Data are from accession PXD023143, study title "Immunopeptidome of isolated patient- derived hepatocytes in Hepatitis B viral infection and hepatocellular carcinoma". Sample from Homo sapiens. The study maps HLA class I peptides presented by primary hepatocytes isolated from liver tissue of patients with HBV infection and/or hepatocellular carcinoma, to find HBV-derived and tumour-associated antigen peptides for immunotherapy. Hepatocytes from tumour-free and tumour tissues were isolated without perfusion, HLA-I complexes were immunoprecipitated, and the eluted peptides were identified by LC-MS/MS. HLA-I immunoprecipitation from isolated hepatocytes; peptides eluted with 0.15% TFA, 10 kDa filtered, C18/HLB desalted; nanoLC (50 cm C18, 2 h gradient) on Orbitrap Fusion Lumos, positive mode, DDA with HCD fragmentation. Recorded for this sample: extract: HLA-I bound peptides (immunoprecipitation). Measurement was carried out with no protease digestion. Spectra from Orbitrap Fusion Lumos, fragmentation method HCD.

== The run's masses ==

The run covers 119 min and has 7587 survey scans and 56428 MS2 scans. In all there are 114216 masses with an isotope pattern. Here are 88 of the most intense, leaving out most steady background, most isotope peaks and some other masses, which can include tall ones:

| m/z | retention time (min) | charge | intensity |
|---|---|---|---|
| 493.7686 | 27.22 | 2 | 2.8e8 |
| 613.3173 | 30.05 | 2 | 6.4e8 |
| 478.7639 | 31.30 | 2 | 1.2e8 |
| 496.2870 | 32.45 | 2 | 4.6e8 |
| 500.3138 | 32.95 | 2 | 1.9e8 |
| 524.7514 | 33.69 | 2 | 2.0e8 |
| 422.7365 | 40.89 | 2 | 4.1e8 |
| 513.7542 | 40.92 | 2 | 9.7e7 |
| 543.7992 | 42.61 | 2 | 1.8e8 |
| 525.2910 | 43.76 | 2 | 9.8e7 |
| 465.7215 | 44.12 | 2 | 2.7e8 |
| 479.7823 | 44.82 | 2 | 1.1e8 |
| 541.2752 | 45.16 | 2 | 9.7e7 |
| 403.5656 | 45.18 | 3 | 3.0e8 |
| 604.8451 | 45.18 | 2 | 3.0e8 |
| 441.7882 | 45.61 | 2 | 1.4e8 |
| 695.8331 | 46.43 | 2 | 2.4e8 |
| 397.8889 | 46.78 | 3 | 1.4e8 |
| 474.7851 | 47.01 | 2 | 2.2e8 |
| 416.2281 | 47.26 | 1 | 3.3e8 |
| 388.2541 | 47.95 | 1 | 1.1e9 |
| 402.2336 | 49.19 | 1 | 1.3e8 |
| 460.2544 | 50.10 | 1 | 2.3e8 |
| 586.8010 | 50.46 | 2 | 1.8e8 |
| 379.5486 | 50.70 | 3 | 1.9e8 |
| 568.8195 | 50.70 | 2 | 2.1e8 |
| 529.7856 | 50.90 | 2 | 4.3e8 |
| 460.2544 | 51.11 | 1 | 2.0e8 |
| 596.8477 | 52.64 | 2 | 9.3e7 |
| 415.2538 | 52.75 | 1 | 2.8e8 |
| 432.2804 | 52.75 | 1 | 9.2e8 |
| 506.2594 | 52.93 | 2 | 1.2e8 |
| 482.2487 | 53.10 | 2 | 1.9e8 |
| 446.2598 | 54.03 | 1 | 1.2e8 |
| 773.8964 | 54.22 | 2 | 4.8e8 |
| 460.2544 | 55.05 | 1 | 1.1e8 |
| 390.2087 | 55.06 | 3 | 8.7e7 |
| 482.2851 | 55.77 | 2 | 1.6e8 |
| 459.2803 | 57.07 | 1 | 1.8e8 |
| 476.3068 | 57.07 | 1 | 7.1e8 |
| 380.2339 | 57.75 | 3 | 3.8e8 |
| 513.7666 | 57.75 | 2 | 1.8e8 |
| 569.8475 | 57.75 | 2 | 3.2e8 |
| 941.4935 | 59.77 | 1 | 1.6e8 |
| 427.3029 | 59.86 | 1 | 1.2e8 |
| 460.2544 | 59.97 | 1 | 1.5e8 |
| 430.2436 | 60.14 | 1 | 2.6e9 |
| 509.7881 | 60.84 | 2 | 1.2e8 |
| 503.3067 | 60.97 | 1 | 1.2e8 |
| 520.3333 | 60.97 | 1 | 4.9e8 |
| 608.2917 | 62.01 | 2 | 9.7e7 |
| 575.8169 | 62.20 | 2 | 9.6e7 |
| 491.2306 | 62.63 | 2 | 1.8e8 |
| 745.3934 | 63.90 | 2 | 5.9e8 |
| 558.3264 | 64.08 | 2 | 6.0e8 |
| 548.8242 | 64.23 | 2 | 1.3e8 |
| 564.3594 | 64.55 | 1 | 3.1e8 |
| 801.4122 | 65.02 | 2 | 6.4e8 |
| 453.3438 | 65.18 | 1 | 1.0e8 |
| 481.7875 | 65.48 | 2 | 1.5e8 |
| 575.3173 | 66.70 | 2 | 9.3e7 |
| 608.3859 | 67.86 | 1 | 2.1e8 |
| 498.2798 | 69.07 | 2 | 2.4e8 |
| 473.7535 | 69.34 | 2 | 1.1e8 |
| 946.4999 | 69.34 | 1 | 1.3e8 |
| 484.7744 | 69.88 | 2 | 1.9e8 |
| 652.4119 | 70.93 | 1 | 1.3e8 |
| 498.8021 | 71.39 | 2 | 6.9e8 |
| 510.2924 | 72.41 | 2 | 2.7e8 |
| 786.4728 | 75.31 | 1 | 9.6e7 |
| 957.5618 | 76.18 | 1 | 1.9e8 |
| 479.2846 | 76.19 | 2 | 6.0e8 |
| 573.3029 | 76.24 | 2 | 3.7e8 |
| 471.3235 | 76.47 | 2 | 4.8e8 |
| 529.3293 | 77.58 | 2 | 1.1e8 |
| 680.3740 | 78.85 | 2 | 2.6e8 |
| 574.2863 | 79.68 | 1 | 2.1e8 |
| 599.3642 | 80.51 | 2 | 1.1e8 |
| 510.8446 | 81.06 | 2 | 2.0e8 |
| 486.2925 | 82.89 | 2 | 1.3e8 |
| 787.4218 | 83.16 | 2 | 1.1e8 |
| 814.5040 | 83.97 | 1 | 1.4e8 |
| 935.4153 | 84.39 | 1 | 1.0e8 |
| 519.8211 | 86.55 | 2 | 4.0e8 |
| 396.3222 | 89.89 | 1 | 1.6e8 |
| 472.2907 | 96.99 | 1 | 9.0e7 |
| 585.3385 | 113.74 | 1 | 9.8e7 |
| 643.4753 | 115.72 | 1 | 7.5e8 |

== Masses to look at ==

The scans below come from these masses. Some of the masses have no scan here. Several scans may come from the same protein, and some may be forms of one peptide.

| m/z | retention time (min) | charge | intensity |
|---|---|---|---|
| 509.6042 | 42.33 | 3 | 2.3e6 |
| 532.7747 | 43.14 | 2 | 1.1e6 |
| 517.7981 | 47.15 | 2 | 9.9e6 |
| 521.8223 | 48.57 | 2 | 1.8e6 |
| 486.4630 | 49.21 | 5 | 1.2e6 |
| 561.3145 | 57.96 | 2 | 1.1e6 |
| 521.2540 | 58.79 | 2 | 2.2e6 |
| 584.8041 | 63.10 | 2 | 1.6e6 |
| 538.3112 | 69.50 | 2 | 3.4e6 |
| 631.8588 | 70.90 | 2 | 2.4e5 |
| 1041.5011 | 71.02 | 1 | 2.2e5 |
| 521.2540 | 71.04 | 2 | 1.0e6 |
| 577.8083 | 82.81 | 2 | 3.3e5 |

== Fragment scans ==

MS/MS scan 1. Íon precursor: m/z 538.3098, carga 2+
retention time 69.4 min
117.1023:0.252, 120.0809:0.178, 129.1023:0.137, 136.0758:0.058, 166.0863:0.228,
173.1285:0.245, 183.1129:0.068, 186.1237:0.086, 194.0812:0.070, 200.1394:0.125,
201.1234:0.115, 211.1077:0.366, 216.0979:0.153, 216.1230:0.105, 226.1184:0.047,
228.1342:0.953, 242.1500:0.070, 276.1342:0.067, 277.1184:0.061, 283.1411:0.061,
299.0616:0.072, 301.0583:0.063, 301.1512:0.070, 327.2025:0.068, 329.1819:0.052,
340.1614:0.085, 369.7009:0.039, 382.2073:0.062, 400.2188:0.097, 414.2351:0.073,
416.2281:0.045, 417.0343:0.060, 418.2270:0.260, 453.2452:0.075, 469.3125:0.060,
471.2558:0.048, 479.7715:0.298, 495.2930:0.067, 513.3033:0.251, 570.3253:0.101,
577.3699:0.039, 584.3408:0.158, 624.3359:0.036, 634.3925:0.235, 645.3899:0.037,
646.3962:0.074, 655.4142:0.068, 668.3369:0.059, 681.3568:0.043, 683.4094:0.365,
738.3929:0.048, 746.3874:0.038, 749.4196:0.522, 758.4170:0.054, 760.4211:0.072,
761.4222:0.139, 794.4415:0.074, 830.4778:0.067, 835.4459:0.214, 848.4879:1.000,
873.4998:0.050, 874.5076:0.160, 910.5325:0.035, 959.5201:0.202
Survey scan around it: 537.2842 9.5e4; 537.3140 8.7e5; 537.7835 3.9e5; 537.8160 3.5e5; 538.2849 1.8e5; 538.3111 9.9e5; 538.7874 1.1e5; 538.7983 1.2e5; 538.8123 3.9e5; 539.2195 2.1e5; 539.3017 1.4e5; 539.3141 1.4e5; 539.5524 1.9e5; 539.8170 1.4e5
Ion assignments:
y8	848.4879
b2	228.1342
y7	749.4196
b2-NH3	211.1077
y9-H2O++	479.7715
y6	634.3925
y1	166.0863
y9-NH3	959.5201
immonium F	120.0809
a2	200.1394
internal VDGK	400.2188
internal GK	186.1237
internal DGKI	414.2351
internal DGK	301.1512
b3	327.2025
y8-H2O	830.4778
y5	577.3699
b9	910.5325
Sequences that fit: {"VQVDGKIGLF": "99%"}
Source protein: Mitochondrial carrier homolog 1 (MTCH1, Q9NZJ7)

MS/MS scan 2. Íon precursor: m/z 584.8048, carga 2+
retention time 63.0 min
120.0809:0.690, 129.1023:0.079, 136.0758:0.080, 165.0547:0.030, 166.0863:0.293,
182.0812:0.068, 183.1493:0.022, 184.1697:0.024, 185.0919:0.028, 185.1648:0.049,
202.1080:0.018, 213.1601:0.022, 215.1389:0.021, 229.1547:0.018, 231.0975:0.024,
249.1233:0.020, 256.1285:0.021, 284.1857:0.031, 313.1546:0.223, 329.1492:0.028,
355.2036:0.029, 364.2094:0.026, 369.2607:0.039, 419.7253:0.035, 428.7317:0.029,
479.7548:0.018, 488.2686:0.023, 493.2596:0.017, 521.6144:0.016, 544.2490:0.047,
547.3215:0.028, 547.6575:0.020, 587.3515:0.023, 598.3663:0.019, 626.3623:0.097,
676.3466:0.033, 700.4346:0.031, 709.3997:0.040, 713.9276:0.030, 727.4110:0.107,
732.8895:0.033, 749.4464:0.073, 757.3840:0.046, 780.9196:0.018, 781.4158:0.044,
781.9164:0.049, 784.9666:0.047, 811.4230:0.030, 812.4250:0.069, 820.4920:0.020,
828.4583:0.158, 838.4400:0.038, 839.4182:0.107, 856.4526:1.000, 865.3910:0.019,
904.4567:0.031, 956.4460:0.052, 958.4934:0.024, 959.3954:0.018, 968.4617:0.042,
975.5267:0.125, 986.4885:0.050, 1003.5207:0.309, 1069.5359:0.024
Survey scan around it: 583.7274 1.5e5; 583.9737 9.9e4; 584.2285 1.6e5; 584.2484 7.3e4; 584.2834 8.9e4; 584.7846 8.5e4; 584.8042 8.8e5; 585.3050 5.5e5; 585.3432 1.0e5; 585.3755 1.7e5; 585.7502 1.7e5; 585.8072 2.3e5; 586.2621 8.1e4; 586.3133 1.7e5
Ion assignments:
b7	856.4526
immonium F	120.0809
b8	1003.5207
y1	166.0863
y2	313.1546
a7	828.4583
a8	975.5267
b6	727.4110
b7-NH3	839.4182
b5	626.3623
y7	956.4460
b8-NH3	986.4885
a2	185.1648
b6-H2O	709.3997
b3	369.2607
b7-H2O	838.4400
b7-H2O++	419.7253
b6-H2O++	355.2036
b7++	428.7317
b6++	364.2094
y8	1069.5359
internal ET	231.0975
b2	213.1601
a5	598.3663
b8-H2O++	493.2596
Sequences that fit: {"VLRQETEFF": "99%"}
Source protein: Antigen peptide transporter 1 (TAP1, Q03518)

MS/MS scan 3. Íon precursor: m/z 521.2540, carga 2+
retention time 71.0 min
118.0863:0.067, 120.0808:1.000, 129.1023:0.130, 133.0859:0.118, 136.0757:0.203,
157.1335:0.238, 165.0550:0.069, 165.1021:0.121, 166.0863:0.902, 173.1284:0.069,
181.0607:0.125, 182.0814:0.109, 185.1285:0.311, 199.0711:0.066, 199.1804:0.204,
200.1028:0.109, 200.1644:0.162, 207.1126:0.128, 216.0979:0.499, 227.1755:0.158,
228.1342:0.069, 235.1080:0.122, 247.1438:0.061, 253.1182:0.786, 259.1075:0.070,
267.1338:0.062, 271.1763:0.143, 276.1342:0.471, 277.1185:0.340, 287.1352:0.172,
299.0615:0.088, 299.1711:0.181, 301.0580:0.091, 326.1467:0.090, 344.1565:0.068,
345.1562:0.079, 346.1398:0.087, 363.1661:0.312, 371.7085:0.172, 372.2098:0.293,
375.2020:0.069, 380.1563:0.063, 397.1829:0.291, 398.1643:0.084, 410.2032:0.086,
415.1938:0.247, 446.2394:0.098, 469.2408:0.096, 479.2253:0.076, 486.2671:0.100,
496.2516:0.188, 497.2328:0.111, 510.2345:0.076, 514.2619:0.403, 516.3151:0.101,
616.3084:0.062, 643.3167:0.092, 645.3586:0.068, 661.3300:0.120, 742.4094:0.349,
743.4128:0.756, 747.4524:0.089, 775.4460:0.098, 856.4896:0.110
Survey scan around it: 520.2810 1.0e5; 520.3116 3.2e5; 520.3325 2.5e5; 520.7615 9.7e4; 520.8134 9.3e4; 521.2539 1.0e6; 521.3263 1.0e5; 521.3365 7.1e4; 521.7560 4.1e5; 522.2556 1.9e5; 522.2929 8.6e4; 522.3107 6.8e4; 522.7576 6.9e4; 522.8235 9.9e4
Ion assignments:
immonium F	120.0808
y1	166.0863
y2	253.1182
b2	216.0979
internal FQ	276.1342
b6	514.2619
y3-H2O	363.1661
b5-H2O	397.1829
b5	415.1938
b6-H2O	496.2516
internal AGAV	299.1711
b3	287.1352
y2-H2O	235.1080
b7	661.3300
b6-NH3	497.2328
internal QA	200.1028
a6	486.2671
internal AVFQ	446.2394
b7-H2O	643.3167
b4-H2O	326.1467
b5-NH3	398.1643
y4-H2O	510.2345
internal VFQ	375.2020
internal GAV	228.1342
b4	344.1565
b2-NH3	199.0711
internal VF	247.1438
Sequences that fit: {"SQAGAVFQSF": "99%"}
Source protein: Deoxyribonuclease-2-alpha (DNASE2, O00115)

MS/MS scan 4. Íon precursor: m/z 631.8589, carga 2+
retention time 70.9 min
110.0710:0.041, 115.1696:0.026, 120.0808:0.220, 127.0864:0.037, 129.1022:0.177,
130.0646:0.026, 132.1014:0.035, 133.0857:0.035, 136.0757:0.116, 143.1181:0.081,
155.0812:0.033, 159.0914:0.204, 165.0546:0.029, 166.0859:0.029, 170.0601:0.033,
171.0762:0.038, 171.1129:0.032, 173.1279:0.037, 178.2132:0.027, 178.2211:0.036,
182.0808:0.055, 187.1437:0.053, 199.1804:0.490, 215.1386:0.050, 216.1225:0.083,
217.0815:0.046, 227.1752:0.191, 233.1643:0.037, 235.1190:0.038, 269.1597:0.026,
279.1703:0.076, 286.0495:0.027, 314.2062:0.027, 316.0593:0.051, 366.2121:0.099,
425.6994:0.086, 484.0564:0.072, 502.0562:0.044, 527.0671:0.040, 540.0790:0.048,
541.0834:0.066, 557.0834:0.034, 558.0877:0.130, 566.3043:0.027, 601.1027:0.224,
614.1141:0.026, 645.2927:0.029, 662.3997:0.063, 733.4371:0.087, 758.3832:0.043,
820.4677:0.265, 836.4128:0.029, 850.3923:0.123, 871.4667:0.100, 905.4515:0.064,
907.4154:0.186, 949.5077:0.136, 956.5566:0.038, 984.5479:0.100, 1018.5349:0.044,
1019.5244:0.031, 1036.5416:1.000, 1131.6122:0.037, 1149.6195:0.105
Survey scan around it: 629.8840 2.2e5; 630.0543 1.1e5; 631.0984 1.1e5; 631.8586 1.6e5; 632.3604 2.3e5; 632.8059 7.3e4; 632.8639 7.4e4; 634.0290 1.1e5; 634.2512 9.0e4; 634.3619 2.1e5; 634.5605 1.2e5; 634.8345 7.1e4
Ion assignments:
y9	1036.5416
a2	199.1804
y7	820.4677
immonium F	120.0808
b2	227.1752
y8	949.5077
y10	1149.6195
b9	984.5479
b8	871.4667
y6	733.4371
y2	279.1703
y5	662.3997
internal SE	217.0815
y9-H2O	1018.5349
a9	956.5566
b10	1131.6122
y1	132.1014
y9-NH3	1019.5244
b10++	566.3043
b3	314.2062
Sequences that fit: {"ILSESANRIFL": "99%"}
Source protein: Mitoguardin 1 (MIGA1, Q8NAN2)

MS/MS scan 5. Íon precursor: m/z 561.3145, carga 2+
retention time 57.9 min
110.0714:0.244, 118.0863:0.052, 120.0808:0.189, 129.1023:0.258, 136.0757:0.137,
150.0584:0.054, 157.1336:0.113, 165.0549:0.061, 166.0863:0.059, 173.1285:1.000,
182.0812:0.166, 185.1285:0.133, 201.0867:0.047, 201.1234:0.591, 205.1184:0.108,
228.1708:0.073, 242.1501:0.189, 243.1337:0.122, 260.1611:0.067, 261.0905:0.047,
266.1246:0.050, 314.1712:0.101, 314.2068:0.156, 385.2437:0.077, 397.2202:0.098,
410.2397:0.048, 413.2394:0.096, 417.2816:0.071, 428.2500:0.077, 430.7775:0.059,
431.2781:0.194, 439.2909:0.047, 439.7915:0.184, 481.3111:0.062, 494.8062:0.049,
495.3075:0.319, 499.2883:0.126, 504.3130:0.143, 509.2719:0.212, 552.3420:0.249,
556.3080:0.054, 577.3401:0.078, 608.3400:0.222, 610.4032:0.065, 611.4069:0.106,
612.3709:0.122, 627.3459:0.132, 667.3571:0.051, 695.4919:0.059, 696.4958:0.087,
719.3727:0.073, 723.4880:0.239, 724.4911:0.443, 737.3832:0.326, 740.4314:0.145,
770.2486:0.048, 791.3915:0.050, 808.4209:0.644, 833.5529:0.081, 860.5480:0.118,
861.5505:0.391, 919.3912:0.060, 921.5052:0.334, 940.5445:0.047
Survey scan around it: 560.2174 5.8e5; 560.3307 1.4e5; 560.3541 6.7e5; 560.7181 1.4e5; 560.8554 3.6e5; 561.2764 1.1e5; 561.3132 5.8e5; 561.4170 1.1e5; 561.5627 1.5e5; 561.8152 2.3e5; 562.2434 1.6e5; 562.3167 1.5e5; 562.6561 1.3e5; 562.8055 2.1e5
Ion assignments:
a2	173.1285
y7	808.4209
b2	201.1234
y8	921.5052
y6	737.3832
y5	608.3400
y4	509.2719
y1	182.0812
b3	314.2068
immonium Y	136.0757
internal IAE	314.1712
internal IAEV	413.2394
b4	385.2437
internal AEVK	428.2500
y6-H2O	719.3727
y7-NH3	791.3915
b9	940.5445
Sequences that fit: {"SIIAEVKAQY": "99%"}
Source protein: Keratin, type II cytoskeletal 5 (KRT5, P13647) (or a close relative), a common contaminant

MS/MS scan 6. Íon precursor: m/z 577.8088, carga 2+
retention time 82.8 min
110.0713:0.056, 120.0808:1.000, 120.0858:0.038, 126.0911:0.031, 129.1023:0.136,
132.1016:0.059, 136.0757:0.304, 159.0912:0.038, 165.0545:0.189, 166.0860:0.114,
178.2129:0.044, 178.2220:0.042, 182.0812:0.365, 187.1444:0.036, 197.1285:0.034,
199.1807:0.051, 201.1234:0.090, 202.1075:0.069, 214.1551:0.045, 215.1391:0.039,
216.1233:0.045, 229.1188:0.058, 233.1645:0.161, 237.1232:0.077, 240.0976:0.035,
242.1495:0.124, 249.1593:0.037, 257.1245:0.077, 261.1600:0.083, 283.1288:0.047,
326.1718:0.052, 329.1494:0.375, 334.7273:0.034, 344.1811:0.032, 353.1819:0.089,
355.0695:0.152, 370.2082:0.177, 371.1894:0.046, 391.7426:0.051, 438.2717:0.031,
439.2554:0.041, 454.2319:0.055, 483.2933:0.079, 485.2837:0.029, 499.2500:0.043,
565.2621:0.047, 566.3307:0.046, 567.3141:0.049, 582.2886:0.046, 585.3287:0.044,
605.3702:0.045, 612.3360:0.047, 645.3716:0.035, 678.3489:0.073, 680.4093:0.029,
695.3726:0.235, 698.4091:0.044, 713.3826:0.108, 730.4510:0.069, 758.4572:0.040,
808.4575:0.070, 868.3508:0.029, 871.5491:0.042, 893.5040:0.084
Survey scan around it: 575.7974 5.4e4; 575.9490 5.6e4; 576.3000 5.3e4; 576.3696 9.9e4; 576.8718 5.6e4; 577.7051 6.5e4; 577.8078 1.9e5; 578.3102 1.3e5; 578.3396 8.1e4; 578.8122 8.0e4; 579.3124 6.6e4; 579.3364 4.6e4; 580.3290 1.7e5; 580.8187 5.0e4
Ion assignments:
immonium F	120.0808
y2	329.1494
y1	182.0812
immonium Y	136.0757
b6-H2O	695.3726
b3	370.2082
internal IF-CO	233.1645
b2	242.1495
b6	713.3826
b3-NH3	353.1819
internal IF	261.1600
b4	483.2933
internal QQ	257.1245
b7-H2O	808.4575
internal IET-H2O	326.1718
b5	612.3360
internal QIE	371.1894
a2	214.1551
internal QQIE	499.2500
internal TI	215.1391
internal TI-CO	187.1444
internal TI-H2O	197.1285
internal IET	344.1811
Sequences that fit: {"IQQIETIFY": "99%"}
Source protein: Active breakpoint cluster region-related protein (ABR, Q12979)

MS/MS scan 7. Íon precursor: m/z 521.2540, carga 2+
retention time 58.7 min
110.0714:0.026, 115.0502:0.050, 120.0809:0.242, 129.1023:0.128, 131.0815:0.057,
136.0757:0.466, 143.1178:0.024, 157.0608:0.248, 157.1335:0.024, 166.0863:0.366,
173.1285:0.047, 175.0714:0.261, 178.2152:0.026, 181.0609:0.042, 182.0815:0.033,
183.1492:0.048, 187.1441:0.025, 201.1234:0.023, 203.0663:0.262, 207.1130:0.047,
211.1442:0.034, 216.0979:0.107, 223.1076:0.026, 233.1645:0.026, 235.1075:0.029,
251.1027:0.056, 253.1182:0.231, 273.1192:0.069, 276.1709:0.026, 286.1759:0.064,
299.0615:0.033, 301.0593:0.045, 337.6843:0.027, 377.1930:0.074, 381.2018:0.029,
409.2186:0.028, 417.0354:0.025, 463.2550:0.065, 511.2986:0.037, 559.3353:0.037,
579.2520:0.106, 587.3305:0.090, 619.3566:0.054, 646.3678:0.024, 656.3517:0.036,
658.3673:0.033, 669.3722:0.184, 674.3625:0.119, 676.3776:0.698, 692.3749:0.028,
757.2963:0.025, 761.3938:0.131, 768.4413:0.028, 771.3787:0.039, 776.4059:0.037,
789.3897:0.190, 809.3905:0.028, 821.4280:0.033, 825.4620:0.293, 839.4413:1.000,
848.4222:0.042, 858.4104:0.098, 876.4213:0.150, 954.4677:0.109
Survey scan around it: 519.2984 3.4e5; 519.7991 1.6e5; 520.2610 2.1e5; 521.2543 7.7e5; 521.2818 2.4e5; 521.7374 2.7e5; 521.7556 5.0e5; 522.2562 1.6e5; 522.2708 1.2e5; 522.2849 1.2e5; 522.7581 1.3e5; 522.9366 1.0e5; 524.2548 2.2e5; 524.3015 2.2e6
Ion assignments:
y7	839.4413
y6	676.3776
immonium Y	136.0757
y1	166.0863
b2	203.0663
a2	175.0714
immonium F	120.0809
y2	253.1182
b7	789.3897
b8	876.4213
a7	761.3938
y8	954.4677
b5	579.2520
b8-H2O	858.4104
internal YGR	377.1930
y4	463.2550
y5	619.3566
internal PL-CO	183.1492
internal LS-CO	173.1285
a8	848.4222
b7-H2O	771.3787
internal PL	211.1442
y7-H2O	821.4280
y6-H2O	658.3673
y2-H2O	235.1075
internal LS	201.1234
Sequences that fit: {"SDYGRPLSF": "99%"}
Source protein: Phosphatidylinositol 3,4,5-trisphosphate 5-phosphatase 2 (INPPL1, O15357)
Probable second peptide in the scan: SQGVFLARY, charge 2, m/z 520.78; its peaks: y1 182.0815, b2 216.0979, b3 273.1192, y3 409.2186, y5 669.3722, y6 768.4413, y7 825.4620

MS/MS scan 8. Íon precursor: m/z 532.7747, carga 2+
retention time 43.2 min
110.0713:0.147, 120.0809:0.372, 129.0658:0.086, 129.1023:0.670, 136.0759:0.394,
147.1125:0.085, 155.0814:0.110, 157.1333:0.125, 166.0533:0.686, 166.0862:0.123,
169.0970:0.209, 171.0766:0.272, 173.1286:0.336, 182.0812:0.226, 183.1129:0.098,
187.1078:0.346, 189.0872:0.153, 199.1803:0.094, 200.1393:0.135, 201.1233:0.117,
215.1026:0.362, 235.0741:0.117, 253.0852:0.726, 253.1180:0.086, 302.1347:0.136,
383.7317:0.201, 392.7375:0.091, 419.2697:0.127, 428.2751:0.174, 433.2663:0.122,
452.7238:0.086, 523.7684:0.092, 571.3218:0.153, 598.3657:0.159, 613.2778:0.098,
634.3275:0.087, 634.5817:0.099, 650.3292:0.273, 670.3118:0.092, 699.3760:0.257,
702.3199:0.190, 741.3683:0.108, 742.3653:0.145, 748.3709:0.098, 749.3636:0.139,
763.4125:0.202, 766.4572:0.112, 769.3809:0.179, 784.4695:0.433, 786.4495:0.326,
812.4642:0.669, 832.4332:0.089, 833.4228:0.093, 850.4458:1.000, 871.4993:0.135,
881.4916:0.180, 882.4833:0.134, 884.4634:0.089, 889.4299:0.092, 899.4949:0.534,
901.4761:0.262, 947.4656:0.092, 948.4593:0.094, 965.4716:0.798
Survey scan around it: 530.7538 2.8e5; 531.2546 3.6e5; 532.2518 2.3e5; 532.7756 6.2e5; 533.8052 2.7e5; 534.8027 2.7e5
Ion assignments:
y7	850.4458
y8	965.4716
y2	253.0852
y1	166.0533
b7	812.4642
b8	899.4949
a7	784.4695
b2	215.1026
a2	187.1078
internal SL-CO	173.1286
y7-CH4SO	786.4495
y5	650.3292
y8-CH4SO	901.4761
b6	699.3760
y6	763.4125
b8-H2O	881.4916
y2-CH4SO	189.0872
b5	571.3218
b3	302.1347
a8	871.4993
y2-H2O	235.0741
internal SL	201.1233
internal SL-H2O	183.1129
y7-NH3	833.4228
p-H2O++	523.7684
y8-H2O	947.4656
y7-H2O	832.4332
Sequences that fit: {"VDSLRQLSM(+15.99)": "99%"}
Source protein: Brefeldin A-inhibited guanine nucleotide-exchange protein 1 (ARFGEF1, Q9Y6D6) (or a close relative)

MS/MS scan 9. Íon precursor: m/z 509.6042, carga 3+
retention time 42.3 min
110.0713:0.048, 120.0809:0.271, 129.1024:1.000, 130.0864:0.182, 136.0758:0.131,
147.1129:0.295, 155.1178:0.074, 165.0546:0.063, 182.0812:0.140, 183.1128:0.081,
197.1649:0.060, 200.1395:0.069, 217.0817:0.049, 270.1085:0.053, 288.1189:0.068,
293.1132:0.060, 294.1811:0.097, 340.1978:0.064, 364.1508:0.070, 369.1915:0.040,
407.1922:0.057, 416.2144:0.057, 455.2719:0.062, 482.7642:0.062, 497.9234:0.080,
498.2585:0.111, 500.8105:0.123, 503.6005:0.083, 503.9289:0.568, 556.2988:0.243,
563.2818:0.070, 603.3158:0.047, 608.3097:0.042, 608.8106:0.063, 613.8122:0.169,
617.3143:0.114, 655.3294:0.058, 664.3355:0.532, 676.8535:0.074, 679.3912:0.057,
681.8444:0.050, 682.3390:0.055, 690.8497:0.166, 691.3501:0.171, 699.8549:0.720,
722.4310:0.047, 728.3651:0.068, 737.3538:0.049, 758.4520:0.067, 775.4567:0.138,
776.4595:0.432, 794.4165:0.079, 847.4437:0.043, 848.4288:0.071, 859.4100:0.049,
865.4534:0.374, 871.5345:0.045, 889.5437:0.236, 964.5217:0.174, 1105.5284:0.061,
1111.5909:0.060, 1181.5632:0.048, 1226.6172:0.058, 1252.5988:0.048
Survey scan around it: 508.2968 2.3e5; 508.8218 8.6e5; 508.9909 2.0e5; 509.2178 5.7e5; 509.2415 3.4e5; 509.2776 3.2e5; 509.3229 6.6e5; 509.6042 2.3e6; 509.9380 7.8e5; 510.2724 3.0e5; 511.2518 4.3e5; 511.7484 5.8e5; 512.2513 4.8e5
Ion assignments: none made
Sequences that fit: unassigned

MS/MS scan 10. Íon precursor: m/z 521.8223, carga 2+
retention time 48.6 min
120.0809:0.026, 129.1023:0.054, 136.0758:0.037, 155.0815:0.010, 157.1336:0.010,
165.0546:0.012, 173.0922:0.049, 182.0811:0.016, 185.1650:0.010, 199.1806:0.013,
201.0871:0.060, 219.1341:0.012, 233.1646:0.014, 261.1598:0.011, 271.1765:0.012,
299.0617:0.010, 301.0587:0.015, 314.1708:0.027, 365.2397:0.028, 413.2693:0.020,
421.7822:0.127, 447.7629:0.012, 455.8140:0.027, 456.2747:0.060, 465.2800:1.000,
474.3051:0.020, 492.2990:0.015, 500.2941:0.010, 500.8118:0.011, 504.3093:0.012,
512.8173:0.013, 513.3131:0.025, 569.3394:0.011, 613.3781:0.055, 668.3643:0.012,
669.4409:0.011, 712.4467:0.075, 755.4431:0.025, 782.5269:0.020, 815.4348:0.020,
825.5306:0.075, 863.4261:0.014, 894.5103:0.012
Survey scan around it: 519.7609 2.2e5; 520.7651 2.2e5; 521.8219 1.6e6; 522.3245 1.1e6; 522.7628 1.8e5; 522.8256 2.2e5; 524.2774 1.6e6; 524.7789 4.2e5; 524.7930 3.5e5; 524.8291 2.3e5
Ion assignments:
y7++	421.7822
y7-NH3	825.5306
y6-NH3	712.4467
b8++	456.2747
b2	201.0871
y5-NH3	613.3781
a2	173.0922
y6++	365.2397
b3	314.1708
p-NH3++	513.3131
b7	755.4431
y7-NH3++	413.2693
y4	474.3051
p-H2O++	512.8173
b8-NH3++	447.7629
y2-NH3	271.1765
b8-NH3	894.5103
b5	569.3394
Sequences that fit: {"AELVRSVRL": "99%"}
Source protein: N-acetylneuraminate-9-phosphate synthase (NANS, Q9NR45)

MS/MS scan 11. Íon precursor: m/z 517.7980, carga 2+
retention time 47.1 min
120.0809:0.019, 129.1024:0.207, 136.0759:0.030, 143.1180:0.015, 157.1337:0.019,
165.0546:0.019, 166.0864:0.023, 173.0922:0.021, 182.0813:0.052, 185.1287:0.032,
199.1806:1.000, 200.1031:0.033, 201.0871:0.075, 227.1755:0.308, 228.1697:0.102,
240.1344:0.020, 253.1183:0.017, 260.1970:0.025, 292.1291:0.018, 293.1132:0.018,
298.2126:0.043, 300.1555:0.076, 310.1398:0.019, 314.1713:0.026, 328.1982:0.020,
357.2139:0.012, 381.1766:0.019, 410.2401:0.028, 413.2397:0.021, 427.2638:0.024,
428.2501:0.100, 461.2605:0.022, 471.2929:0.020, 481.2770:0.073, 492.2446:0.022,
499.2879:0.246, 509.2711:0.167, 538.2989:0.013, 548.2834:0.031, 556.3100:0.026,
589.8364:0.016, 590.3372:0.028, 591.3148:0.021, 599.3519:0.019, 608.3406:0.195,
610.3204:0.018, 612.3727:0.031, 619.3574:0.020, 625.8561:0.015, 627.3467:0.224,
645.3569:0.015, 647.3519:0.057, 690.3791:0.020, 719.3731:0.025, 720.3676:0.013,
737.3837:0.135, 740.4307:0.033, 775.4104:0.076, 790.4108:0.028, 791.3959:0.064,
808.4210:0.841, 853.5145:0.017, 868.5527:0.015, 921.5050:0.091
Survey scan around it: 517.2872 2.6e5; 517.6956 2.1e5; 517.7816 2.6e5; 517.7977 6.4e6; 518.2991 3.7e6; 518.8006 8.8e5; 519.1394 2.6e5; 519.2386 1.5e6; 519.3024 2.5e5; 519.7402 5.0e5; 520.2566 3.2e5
Against scan 5, the neutral mass is about 87.03 Da lighter. Shared peaks include that scan's y1, y4, y5, y6, y7 and y8. Moved by the same mass: that scan's b3 to 227.1755 (b2 here), b4 to 298.2126 (b3 here), b9 to 853.5145 (b8 here).
Ion assignments:
a2	199.1806
y7	808.4210
b2	227.1755
y5	608.3406
y4	509.2711
y6	737.3837
internal VK	228.1697
internal AEVK	428.2501
y8	921.5050
internal AEV	300.1555
internal AE	201.0871
y7-NH3	791.3959
y1	182.0813
b3	298.2126
internal AQ	200.1031
internal IA	185.1287
immonium Y	136.0759
y7-H2O	790.4108
internal IAE	314.1713
y6-H2O	719.3731
b8++	427.2638
y8++	461.2605
y4-NH3	492.2446
internal AE-CO	173.0922
internal IAEV	413.2397
y5-NH3	591.3148
internal KAQ	328.1982
internal IA-CO	157.1337
y2	310.1398
y3	381.1766
y2-H2O	292.1291
y2-NH3	293.1132
b8	853.5145
internal EVK	357.2139
Sequences that fit: {"IIAEVKAQY": "99%"}
Source protein: Keratin, type II cytoskeletal 5 (KRT5, P13647) (or a close relative), a common contaminant

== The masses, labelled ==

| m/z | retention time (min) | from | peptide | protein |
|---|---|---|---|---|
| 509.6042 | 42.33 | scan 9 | unknown | - |
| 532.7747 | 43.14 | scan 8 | VDSLRQLSM(+15.99) | ARFGEF1 (or a close relative) |
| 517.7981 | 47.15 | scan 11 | IIAEVKAQY | KRT5 (or a close relative), a contaminant |
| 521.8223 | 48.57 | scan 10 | AELVRSVRL | NANS |
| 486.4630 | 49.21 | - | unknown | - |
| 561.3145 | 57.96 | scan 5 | SIIAEVKAQY | KRT5 (or a close relative), a contaminant |
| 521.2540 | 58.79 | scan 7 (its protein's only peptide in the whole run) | SDYGRPLSF | INPPL1 (rests on one peptide) |
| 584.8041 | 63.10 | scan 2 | VLRQETEFF | TAP1 |
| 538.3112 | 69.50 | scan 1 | VQVDGKIGLF | MTCH1 |
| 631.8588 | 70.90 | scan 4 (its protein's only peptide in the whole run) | ILSESANRIFL | MIGA1 (rests on one peptide) |
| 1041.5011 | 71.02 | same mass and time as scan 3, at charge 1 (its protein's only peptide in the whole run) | SQAGAVFQSF | DNASE2 (rests on one peptide) |
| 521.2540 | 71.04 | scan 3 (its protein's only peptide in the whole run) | SQAGAVFQSF | DNASE2 (rests on one peptide) |
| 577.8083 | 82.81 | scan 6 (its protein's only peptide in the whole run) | IQQIETIFY | ABR (rests on one peptide) |

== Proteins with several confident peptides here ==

- Scans 5 and 11: 2 peptides of Keratin, type II cytoskeletal 5 (KRT5, P13647), a common contaminant. These scans cover residues 337-346 of its 590 residues. Each could also come from a close relative.